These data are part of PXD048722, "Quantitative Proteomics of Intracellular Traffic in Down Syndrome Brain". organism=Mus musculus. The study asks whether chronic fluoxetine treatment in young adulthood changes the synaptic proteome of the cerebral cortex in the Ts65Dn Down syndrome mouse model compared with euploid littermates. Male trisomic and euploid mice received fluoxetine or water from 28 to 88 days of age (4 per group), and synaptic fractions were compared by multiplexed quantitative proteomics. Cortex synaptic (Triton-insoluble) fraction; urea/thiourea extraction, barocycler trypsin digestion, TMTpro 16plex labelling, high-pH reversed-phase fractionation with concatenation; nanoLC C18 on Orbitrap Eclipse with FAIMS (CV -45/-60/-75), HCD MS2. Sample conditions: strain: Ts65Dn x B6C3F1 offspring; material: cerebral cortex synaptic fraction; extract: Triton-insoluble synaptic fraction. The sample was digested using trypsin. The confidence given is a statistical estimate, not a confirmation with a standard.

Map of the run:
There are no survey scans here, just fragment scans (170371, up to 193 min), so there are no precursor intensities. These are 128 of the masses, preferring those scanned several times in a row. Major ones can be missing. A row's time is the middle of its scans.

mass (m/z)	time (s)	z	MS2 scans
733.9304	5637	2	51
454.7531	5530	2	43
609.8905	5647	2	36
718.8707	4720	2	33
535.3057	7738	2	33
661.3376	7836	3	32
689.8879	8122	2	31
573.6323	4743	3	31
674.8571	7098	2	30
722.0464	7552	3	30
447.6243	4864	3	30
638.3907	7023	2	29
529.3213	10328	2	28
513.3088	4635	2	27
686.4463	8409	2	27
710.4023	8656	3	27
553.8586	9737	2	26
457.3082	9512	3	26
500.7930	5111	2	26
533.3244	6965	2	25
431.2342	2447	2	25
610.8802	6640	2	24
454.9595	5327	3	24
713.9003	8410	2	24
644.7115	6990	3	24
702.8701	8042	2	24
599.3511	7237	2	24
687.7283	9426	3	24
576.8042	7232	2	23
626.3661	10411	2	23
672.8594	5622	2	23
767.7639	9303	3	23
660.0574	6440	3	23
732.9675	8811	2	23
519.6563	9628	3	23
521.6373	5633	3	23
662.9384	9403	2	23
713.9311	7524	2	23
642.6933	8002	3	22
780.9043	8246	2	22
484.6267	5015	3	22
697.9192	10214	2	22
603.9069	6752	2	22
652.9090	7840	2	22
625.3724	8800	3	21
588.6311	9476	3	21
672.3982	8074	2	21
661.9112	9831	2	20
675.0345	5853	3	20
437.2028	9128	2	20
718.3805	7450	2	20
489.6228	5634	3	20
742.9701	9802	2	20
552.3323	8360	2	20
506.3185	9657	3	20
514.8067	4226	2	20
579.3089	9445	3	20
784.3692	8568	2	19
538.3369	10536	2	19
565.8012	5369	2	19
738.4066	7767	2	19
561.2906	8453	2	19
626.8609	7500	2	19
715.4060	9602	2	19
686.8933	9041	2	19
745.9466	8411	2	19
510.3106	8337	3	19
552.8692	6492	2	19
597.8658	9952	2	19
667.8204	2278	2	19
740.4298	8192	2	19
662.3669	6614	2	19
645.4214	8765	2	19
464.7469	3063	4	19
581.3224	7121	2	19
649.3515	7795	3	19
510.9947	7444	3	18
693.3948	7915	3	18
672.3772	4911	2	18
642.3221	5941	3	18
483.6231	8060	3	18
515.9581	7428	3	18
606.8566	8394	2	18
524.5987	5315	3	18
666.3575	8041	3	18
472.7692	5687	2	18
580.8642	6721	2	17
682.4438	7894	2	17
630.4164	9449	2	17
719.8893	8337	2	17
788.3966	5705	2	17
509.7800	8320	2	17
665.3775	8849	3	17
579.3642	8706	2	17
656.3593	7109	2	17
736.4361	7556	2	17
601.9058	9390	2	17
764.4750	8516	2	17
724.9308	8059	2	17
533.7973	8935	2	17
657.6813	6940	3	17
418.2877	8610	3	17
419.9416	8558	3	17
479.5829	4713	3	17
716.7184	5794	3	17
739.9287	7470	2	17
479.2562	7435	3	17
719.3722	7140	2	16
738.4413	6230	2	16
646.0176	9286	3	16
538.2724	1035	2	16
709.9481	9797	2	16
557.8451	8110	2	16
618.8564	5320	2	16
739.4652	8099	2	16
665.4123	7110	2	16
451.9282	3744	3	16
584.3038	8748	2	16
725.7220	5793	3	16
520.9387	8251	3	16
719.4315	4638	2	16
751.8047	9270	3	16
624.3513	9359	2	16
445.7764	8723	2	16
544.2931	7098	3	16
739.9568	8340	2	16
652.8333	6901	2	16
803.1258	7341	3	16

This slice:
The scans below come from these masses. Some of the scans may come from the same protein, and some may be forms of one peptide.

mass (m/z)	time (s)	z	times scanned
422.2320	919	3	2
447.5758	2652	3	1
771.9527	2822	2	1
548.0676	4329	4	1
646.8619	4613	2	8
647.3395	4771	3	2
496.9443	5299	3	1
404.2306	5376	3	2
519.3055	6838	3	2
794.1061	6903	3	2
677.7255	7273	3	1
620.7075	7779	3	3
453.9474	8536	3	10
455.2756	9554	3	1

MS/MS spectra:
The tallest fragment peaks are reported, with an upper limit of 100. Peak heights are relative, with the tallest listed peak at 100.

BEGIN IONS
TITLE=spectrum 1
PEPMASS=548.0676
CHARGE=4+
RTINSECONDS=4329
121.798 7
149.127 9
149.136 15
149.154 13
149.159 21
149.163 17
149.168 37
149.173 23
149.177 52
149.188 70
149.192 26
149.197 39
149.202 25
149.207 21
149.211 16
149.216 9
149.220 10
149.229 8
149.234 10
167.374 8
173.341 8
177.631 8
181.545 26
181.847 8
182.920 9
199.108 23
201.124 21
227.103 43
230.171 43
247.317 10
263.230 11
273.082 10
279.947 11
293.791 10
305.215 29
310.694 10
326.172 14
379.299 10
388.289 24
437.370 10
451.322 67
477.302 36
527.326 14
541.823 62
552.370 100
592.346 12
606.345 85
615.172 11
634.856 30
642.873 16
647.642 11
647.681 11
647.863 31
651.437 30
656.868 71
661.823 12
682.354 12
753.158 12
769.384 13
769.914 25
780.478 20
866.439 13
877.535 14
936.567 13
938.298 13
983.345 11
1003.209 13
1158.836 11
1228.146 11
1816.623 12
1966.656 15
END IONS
Ions assigned: cleaved tag = 305.22; internal-PEV = 326.17; y1 = 451.32; b3++ = 477.30; b4++ = 541.82; y2 = 552.37; b5++ = 606.35; b6-H2O++ = 647.86; y3 = 651.44; b6++ = 656.87; b8++ = 769.91; y4 = 780.48; y5 = 877.54; b3-NH3 = 936.57
Best candidate: (+304.21)-ESK(+304.21)EETPEVTK(+304.21) - 0.99
Protein: Microtubule-associated protein 1B (Map1b, P14873)

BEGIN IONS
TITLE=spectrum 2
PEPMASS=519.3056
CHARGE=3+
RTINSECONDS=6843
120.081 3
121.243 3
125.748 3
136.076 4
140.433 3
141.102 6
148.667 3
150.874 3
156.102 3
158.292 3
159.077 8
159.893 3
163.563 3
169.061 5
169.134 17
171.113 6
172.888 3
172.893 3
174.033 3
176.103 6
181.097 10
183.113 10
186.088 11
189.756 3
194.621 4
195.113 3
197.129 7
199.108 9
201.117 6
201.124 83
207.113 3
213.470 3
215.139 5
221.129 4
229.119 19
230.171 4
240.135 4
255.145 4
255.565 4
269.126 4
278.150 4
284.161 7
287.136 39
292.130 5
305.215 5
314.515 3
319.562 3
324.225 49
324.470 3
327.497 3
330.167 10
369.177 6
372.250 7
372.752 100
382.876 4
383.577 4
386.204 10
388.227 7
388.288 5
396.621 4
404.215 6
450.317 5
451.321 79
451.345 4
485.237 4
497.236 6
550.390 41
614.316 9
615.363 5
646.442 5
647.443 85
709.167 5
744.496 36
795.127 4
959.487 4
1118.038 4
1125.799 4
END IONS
Ions assigned: internal-TG = 159.08; internal-VP-CO = 169.13; internal-PT-CO = 171.11; internal-PT-H2O = 181.10; internal-GQ = 186.09; internal-PP = 195.11; internal-VP = 197.13; internal-PT = 199.11; a2 = 201.12; internal-LT = 215.14; b2 = 229.12; internal-TGQ-H2O = 269.13; internal-TGQ = 287.14; cleaved tag = 305.22; y3++ = 324.23; b3 = 330.17; b4-H2O = 369.18; y4++ = 372.75; internal-TGQV = 386.20; y1 = 451.32; b5-H2O = 497.24; y2 = 550.39; b6 = 614.32; y3 = 647.44; y4 = 744.50
Best candidate: DLTGQVPTPPVK(+304.21) - 0.99
Protein: Microtubule-associated protein 1B (Map1b, P14873)

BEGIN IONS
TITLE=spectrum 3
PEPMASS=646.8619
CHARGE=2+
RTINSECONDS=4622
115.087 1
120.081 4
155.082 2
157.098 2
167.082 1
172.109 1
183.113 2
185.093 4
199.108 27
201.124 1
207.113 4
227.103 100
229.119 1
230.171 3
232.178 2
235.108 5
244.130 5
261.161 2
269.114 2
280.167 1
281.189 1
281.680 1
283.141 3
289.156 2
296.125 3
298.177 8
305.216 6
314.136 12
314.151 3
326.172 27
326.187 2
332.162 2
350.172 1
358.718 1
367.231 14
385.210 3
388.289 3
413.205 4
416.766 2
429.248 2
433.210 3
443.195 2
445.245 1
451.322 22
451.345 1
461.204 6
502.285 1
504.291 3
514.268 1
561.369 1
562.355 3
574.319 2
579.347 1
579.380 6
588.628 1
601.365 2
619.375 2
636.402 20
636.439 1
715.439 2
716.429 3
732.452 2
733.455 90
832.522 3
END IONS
Ions assigned: imm F = 120.08; internal-PG = 155.08; internal-SP-CO = 157.10; internal-SP-H2O = 167.08; internal-SP = 185.09; internal-PE-CO = 199.11; internal-EV-CO = 201.12; a2 = 207.11; internal-PE = 227.10; internal-EV = 229.12; b2 = 235.11; internal-PGQ = 283.14; internal-SPE-H2O = 296.13; cleaved tag = 305.22; internal-SPE = 314.14; b3-H2O = 314.15; internal-PEV = 326.17; b3 = 332.16; y4-NH3++ = 358.72; y4++ = 367.23; internal-SPEV = 413.21; y5++ = 416.77; a4 = 433.21; b4-H2O = 443.20; y1 = 451.32; b4 = 461.20; y2-H2O = 561.37; y2-NH3 = 562.36; y2 = 579.38; y3-NH3 = 619.38; y3 = 636.40; y4-NH3 = 716.43; y4 = 733.46; y5 = 832.52
Best candidate: FSPEVPGQK(+304.21) - 0.99
Protein: Microtubule-associated protein 1B (Map1b, P14873)

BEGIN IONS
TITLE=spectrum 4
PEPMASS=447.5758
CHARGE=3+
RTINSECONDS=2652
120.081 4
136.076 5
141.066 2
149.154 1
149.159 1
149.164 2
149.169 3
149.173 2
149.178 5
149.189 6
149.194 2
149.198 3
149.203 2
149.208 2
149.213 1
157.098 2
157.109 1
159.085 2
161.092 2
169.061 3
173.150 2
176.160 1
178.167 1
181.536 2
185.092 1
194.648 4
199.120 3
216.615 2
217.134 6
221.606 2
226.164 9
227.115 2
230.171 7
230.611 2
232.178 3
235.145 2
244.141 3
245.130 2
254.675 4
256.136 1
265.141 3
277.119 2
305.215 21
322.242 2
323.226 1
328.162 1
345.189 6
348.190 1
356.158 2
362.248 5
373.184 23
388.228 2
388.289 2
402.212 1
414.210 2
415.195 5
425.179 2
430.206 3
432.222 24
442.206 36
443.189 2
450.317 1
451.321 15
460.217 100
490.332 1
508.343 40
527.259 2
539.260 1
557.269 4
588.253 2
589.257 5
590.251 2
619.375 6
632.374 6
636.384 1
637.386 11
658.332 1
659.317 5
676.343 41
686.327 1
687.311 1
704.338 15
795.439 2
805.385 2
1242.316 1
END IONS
Ions assigned: imm F = 120.08; internal-SP-CO = 157.10; internal-SP = 185.09; internal-PF-CO = 217.13; b4-H2O++ = 221.61; y1++ = 226.16; b2-NH3 = 227.12; b4++ = 230.61; b2 = 244.14; internal-PF = 245.13; y2++ = 254.68; internal-FE = 277.12; cleaved tag = 305.22; a3 = 345.19; b3-NH3 = 356.16; b3 = 373.18; a4 = 432.22; b4-H2O = 442.21; b4-NH3 = 443.19; y1 = 451.32; b4 = 460.22; y2-H2O = 490.33; y2 = 508.34; b5-H2O = 539.26; b5 = 557.27; y3-H2O = 619.38; y3 = 637.39; a6 = 676.34; b6-H2O = 686.33; b6-NH3 = 687.31; b6 = 704.34
Best candidate: RSESPFEGK(+304.21) - 0.99
Protein: Microtubule-associated protein 1B (Map1b, P14873)

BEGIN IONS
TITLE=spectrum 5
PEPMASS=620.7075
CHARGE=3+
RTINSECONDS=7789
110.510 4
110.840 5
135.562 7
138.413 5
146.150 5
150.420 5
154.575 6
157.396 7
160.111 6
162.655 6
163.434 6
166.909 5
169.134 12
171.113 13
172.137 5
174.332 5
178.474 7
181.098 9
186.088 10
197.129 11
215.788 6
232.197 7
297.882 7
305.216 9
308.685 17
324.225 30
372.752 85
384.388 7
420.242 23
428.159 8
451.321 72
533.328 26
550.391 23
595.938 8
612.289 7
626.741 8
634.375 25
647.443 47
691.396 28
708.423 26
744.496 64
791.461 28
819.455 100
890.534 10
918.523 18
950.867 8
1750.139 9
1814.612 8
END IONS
Relative to scan 2, the neutral mass is about 304.21 Da heavier. The peaks in common include scan 2's y1, y2, y3, y3++, y4 and y4++. Moved by the same mass: scan 2's b2 to 533.33, b3 to 634.38, b6 to 918.52.
Ions assigned: internal-VP-CO = 169.13; internal-GQ = 186.09; internal-VP = 197.13; cleaved tag = 305.22; y3++ = 324.23; y4++ = 372.75; b1 = 420.24; y1 = 451.32; b2 = 533.33; y2 = 550.39; b3 = 634.38; y3 = 647.44; b4 = 691.40; y4 = 744.50; a5 = 791.46; b5 = 819.46; a6 = 890.53; b6 = 918.52
Best candidate: (+304.21)-DLTGQVPTPPVK(+304.21) - 0.99
Protein: Microtubule-associated protein 1B (Map1b, P14873)

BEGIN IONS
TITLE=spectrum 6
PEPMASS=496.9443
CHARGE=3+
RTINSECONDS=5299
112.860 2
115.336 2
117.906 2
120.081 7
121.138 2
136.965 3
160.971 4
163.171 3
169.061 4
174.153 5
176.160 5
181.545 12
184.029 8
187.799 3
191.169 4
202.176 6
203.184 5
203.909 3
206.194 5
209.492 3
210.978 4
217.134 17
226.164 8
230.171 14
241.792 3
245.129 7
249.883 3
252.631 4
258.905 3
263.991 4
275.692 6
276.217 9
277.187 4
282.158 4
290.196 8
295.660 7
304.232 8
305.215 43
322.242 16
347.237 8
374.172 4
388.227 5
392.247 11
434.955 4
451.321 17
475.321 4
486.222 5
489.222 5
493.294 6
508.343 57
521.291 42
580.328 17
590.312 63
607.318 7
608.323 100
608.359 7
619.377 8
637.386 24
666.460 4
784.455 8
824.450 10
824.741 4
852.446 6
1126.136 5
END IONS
Against scan 4, this peptide measures about 148.11 Da heavier. The peaks in common include that scan's y1, y1++, y2 and y3. Moved by the same mass: scan 4's b2 to 392.25 (b1 here), b3 to 521.29 (b2 here), b4 to 608.32 (b3 here), b6 to 852.45 (b5 here).
Ions assigned: imm F = 120.08; internal-PF-CO = 217.13; y1++ = 226.16; internal-PF = 245.13; cleaved tag = 305.22; internal-PFE = 374.17; b1 = 392.25; y1 = 451.32; a2 = 493.29; y2 = 508.34; b2 = 521.29; a3 = 580.33; b3-H2O = 590.31; b3 = 608.32; y3-H2O = 619.38; y3 = 637.39; y4 = 784.46; a5 = 824.45; b5 = 852.45
Best candidate: (+304.21)-SESPFEGK(+304.21) - 0.99
Protein: Microtubule-associated protein 1B (Map1b, P14873)

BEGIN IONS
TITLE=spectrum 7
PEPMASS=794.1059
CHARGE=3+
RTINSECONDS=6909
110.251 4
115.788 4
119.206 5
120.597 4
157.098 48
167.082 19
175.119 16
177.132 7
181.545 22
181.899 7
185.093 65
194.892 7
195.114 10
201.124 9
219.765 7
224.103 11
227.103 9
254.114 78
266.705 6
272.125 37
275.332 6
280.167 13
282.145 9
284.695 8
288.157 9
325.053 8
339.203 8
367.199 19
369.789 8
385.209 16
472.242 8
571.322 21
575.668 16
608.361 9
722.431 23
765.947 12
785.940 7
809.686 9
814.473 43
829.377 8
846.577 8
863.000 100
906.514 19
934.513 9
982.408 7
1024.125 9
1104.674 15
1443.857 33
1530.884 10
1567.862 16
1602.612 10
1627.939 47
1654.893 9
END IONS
Ions assigned: a2 = 157.10; b2-H2O = 167.08; y1 = 175.12; b2 = 185.09; internal-PP = 195.11; internal-SL = 201.12; b3-H2O = 254.11; b3 = 272.13; internal-PSP = 282.15; internal-SLS = 288.16; b4-H2O = 367.20; b4 = 385.21; b5 = 472.24; y5 = 571.32; y8-H2O++ = 608.36; y10++ = 722.43; y11++ = 765.95; y12++ = 814.47; y13++ = 863.00; y14++ = 906.51; y7 = 1104.67; y10 = 1443.86; y11 = 1530.88; y12 = 1627.94
Best candidate: SPSLSPSPPSPIEK(+304.21)TPLGER - 0.99
Protein: Microtubule-associated protein 1B (Map1b, P14873)

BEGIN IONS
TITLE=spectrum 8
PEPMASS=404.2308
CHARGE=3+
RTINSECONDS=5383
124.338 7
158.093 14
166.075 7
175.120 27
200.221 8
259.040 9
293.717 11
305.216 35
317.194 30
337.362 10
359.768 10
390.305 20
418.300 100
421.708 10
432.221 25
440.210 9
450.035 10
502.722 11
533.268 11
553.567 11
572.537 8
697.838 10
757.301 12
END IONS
Ions assigned: y1-NH3 = 158.09; y1 = 175.12; cleaved tag = 305.22; y3 = 317.19; a1 = 390.31; b1 = 418.30; y4 = 432.22; y5 = 533.27
Best candidate: (+304.21)-LM(+15.99)ITDAAR - 0.99
Protein: Microtubule-associated protein 1B (Map1b, P14873)

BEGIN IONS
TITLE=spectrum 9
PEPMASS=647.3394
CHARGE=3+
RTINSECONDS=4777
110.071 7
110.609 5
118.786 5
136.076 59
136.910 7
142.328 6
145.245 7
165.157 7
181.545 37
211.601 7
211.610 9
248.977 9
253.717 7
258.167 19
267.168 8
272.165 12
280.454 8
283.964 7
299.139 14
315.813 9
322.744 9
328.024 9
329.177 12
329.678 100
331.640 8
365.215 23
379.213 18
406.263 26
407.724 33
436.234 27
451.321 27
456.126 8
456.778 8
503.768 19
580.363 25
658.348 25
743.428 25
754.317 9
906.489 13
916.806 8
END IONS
Ions assigned: imm H = 110.07; imm Y = 136.08; b2++ = 272.17; b3++ = 329.68; b4++ = 379.21; b1 = 406.26; b5++ = 407.72; b6++ = 436.23; y1 = 451.32; y2 = 580.36; b3 = 658.35; y3 = 743.43; y4 = 906.49
Best candidate: (+304.21)-THDVGGYYYEK(+304.21) - 0.99
Protein: Microtubule-associated protein 1B (Map1b, P14873)

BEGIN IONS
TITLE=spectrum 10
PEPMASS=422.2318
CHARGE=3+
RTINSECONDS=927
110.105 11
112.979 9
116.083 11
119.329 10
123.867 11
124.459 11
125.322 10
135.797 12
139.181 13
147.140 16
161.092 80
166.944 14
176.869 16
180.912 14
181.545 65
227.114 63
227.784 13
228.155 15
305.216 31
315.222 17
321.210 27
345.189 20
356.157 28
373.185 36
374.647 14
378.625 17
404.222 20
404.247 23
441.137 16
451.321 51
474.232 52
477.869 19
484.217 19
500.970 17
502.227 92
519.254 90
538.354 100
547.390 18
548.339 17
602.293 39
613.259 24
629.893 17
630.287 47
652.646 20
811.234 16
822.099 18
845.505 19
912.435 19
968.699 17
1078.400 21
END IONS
Ions assigned: b2-NH3 = 227.11; cleaved tag = 305.22; a3 = 345.19; b3-NH3 = 356.16; b3 = 373.19; y1 = 451.32; a4 = 474.23; b4-H2O = 484.22; b4 = 502.23; y2 = 538.35; a5 = 602.29; b5-NH3 = 613.26; b5 = 630.29
Best candidate: SREEQPSK(+304.21) - 0.99
Protein: Small ribosomal subunit protein bS1m (Mrps28, Q9CY16)

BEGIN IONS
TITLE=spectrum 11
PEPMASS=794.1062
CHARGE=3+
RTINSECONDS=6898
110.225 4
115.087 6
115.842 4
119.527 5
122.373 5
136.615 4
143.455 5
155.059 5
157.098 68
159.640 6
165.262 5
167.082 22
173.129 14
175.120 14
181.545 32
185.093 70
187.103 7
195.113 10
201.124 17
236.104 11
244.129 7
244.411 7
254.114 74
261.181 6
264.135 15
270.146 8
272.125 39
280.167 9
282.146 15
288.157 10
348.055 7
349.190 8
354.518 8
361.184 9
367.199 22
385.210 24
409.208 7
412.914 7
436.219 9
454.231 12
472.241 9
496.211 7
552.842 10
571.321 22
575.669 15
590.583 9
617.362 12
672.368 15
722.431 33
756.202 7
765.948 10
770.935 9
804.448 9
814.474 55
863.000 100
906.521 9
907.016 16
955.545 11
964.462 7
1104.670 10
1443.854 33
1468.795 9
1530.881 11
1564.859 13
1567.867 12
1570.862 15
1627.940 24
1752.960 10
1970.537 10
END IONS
The same precursor as scan 7 and at about the same time. Shared peaks include that scan's y10, y10++, y11, y11++, y12, y12++, y13++ and y14++.
Ions assigned: a2 = 157.10; b2-H2O = 167.08; internal-SL-CO = 173.13; y1 = 175.12; b2 = 185.09; internal-PP = 195.11; internal-SL = 201.12; a3 = 244.13; b3-H2O = 254.11; internal-PSP-H2O = 264.14; internal-SLS-H2O = 270.15; b3 = 272.13; internal-PSP = 282.15; internal-SLS = 288.16; y3 = 361.18; b4-H2O = 367.20; b4 = 385.21; b5-H2O = 454.23; b5 = 472.24; y7++ = 552.84; y5 = 571.32; y8++ = 617.36; y6 = 672.37; y10++ = 722.43; y11++ = 765.95; y12++ = 814.47; y13++ = 863.00; y14++ = 906.52; y14++ 13C = 907.02; y7 = 1104.67; y10 = 1443.85; y11 = 1530.88; y12 = 1627.94
Best candidate: SPSLSPSPPSPIEK(+304.21)TPLGER - 0.99
Protein: Microtubule-associated protein 1B (Map1b, P14873)

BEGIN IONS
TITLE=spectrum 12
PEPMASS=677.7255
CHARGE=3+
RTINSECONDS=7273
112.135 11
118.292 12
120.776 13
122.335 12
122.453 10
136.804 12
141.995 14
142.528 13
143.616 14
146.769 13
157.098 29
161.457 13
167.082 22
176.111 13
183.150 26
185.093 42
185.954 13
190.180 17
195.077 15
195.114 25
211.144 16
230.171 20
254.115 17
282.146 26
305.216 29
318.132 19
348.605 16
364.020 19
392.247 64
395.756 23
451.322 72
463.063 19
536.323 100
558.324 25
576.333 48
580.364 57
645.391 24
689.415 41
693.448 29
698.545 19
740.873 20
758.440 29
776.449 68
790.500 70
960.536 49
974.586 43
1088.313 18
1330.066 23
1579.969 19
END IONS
Ions assigned: internal-PS-CO = 157.10; internal-PS-H2O = 167.08; internal-PI-CO = 183.15; internal-PS = 185.09; internal-PP = 195.11; internal-PI = 211.14; internal-PSP = 282.15; cleaved tag = 305.22; b1 = 392.25; y4++ = 395.76; y1 = 451.32; y7++ = 536.32; b3-H2O = 558.32; b3 = 576.33; y2 = 580.36; b4 = 689.42; y3 = 693.45; b5-H2O = 758.44; b5 = 776.45; y4 = 790.50; b7 = 960.54; y6 = 974.59
Best candidate: (+304.21)-SPSLSPSPPSPIEK(+304.21) - 0.99
Protein: Microtubule-associated protein 1B (Map1b, P14873)

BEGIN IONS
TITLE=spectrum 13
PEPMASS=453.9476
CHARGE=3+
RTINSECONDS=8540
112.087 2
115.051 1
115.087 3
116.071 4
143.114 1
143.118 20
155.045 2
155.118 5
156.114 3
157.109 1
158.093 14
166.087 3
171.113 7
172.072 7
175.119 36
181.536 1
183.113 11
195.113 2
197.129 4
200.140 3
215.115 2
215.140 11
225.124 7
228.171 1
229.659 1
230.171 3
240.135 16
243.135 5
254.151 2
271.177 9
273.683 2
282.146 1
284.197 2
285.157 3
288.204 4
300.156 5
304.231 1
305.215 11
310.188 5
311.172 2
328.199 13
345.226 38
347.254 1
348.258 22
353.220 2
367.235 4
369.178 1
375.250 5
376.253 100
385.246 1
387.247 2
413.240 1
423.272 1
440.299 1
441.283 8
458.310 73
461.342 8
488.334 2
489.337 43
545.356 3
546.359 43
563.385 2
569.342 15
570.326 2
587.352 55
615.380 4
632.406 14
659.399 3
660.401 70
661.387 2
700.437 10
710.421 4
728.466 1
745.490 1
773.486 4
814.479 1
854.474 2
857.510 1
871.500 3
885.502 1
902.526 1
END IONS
Ions assigned: imm R-NH3 = 112.09; internal-IG-CO = 143.12; y1-H2O = 157.11; y1-NH3 = 158.09; internal-IG = 171.11; internal-GN = 172.07; y1 = 175.12; internal-IE-CO = 215.14; internal-IE-H2O = 225.12; y4++ = 229.66; internal-IE = 243.14; y2-NH3 = 271.18; internal-ELG-H2O = 282.15; internal-LGI = 284.20; internal-IGN = 285.16; y2 = 288.20; internal-ELG = 300.16; cleaved tag = 305.22; y3-NH3 = 328.20; y3 = 345.23; a1 = 348.26; b1 = 376.25; internal-IELG = 413.24; y4-H2O = 440.30; y4-NH3 = 441.28; y4 = 458.31; a2 = 461.34; b2 = 489.34; b3 = 546.36; y5-H2O = 569.34; y5-NH3 = 570.33; y5 = 587.35; a4 = 632.41; b4 = 660.40; y6 = 700.44; a5 = 745.49; b5 = 773.49; y7 = 814.48; y8-NH3 = 854.47; y8 = 871.50; b6-NH3 = 885.50; b6 = 902.53
Best candidate: (+304.21)-AIGNIELGIR - 0.99
Protein: Microtubule-associated protein 1B (Map1b, P14873)

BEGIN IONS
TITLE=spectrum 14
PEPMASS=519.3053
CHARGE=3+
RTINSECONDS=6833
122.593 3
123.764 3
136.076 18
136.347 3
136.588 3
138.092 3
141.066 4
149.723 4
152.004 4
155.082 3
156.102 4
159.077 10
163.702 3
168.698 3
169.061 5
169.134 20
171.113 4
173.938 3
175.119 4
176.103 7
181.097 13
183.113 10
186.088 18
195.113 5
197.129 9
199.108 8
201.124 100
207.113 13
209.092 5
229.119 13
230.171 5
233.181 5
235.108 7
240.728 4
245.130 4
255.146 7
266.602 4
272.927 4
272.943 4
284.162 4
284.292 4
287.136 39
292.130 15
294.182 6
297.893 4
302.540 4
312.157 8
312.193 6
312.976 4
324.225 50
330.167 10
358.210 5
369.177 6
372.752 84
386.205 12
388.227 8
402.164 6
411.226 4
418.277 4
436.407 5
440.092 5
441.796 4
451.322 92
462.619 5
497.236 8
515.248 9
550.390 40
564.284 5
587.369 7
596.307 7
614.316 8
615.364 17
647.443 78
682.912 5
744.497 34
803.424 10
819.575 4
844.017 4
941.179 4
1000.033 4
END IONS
The same precursor as scan 2 and at about the same time. Shared peaks include scan 2's b3, b6, y1, y2, y3, y3++, y4 and y4++.
Ions assigned: internal-TG-H2O = 141.07; internal-TG = 159.08; internal-VP-CO = 169.13; internal-PT-CO = 171.11; internal-PT-H2O = 181.10; internal-GQ = 186.09; internal-PP = 195.11; internal-VP = 197.13; internal-PT = 199.11; a2 = 201.12; b2 = 229.12; internal-TGQ = 287.14; internal-PPV = 294.18; b3-H2O = 312.16; y3++ = 324.23; b3 = 330.17; b4-H2O = 369.18; y4++ = 372.75; internal-TGQV = 386.21; y1 = 451.32; b5-H2O = 497.24; b5 = 515.25; y2 = 550.39; b6-H2O = 596.31; b6 = 614.32; y3 = 647.44; y4 = 744.50
Best candidate: DLTGQVPTPPVK(+304.21) - 0.99
Protein: Microtubule-associated protein 1B (Map1b, P14873)

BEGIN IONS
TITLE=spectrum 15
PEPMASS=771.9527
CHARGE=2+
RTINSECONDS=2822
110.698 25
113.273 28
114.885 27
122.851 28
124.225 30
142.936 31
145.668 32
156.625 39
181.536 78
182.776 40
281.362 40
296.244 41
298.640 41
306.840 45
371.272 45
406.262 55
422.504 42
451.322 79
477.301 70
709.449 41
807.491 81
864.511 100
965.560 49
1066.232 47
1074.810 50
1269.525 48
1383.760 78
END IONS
Ions assigned: b1 = 406.26; y1 = 451.32; b2 = 477.30; y5 = 807.49; y6 = 864.51; y7 = 965.56
Best candidate: (+304.21)-TATTGPGTTK(+304.21) - 0.99
Protein: a variant or close relative of Microtubule-associated protein 1B (Map1b, P14873)

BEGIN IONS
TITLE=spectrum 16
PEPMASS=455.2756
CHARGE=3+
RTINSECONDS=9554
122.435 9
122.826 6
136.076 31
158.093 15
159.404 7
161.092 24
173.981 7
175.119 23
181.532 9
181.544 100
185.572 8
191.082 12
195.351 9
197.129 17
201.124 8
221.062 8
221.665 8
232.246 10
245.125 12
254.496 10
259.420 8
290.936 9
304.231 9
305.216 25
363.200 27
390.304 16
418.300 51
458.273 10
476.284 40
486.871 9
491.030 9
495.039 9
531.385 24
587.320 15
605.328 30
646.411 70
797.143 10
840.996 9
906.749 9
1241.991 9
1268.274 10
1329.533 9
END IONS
Ions assigned: y1-NH3 = 158.09; y1 = 175.12; y2-NH3 = 245.13; cleaved tag = 305.22; y3 = 363.20; a1 = 390.30; b1 = 418.30; y4-H2O = 458.27; y4 = 476.28; b2 = 531.39; y5-H2O = 587.32; y5 = 605.33; b3 = 646.41
Best candidate: (+304.21)-LLDLELTSR - 0.99
Protein: Small ribosomal subunit protein bS1m (Mrps28, Q9CY16)

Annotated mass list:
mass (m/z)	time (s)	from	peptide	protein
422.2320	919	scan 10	SREEQPSK(+304.21)	Mrps28
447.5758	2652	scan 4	RSESPFEGK(+304.21)	Map1b
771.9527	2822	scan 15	(+304.21)-TATTGPGTTK(+304.21)	a variant or close relative of Map1b
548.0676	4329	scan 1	(+304.21)-ESK(+304.21)EETPEVTK(+304.21)	Map1b
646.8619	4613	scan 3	FSPEVPGQK(+304.21)	Map1b
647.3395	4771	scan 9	(+304.21)-THDVGGYYYEK(+304.21)	Map1b
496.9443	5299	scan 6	(+304.21)-SESPFEGK(+304.21)	Map1b
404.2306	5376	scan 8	(+304.21)-LM(+15.99)ITDAAR	Map1b
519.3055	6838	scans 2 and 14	DLTGQVPTPPVK(+304.21)	Map1b
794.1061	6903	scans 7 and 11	SPSLSPSPPSPIEK(+304.21)TPLGER	Map1b
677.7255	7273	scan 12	(+304.21)-SPSLSPSPPSPIEK(+304.21)	Map1b
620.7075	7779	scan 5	(+304.21)-DLTGQVPTPPVK(+304.21)	Map1b
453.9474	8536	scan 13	(+304.21)-AIGNIELGIR	Map1b
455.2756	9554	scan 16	(+304.21)-LLDLELTSR	Mrps28

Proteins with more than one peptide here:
- Scans 1, 2, 3, 4, 5, 6, 7, 8, 9, 11, 12, 13, 14 and 15: 11 peptides of Microtubule-associated protein 1B (Map1b, P14873) or of its close relatives.
- Scans 10 and 16: 2 peptides of Small ribosomal subunit protein bS1m (Mrps28, Q9CY16). These scans cover residues 143-151 and 179-186 of its 186 residues.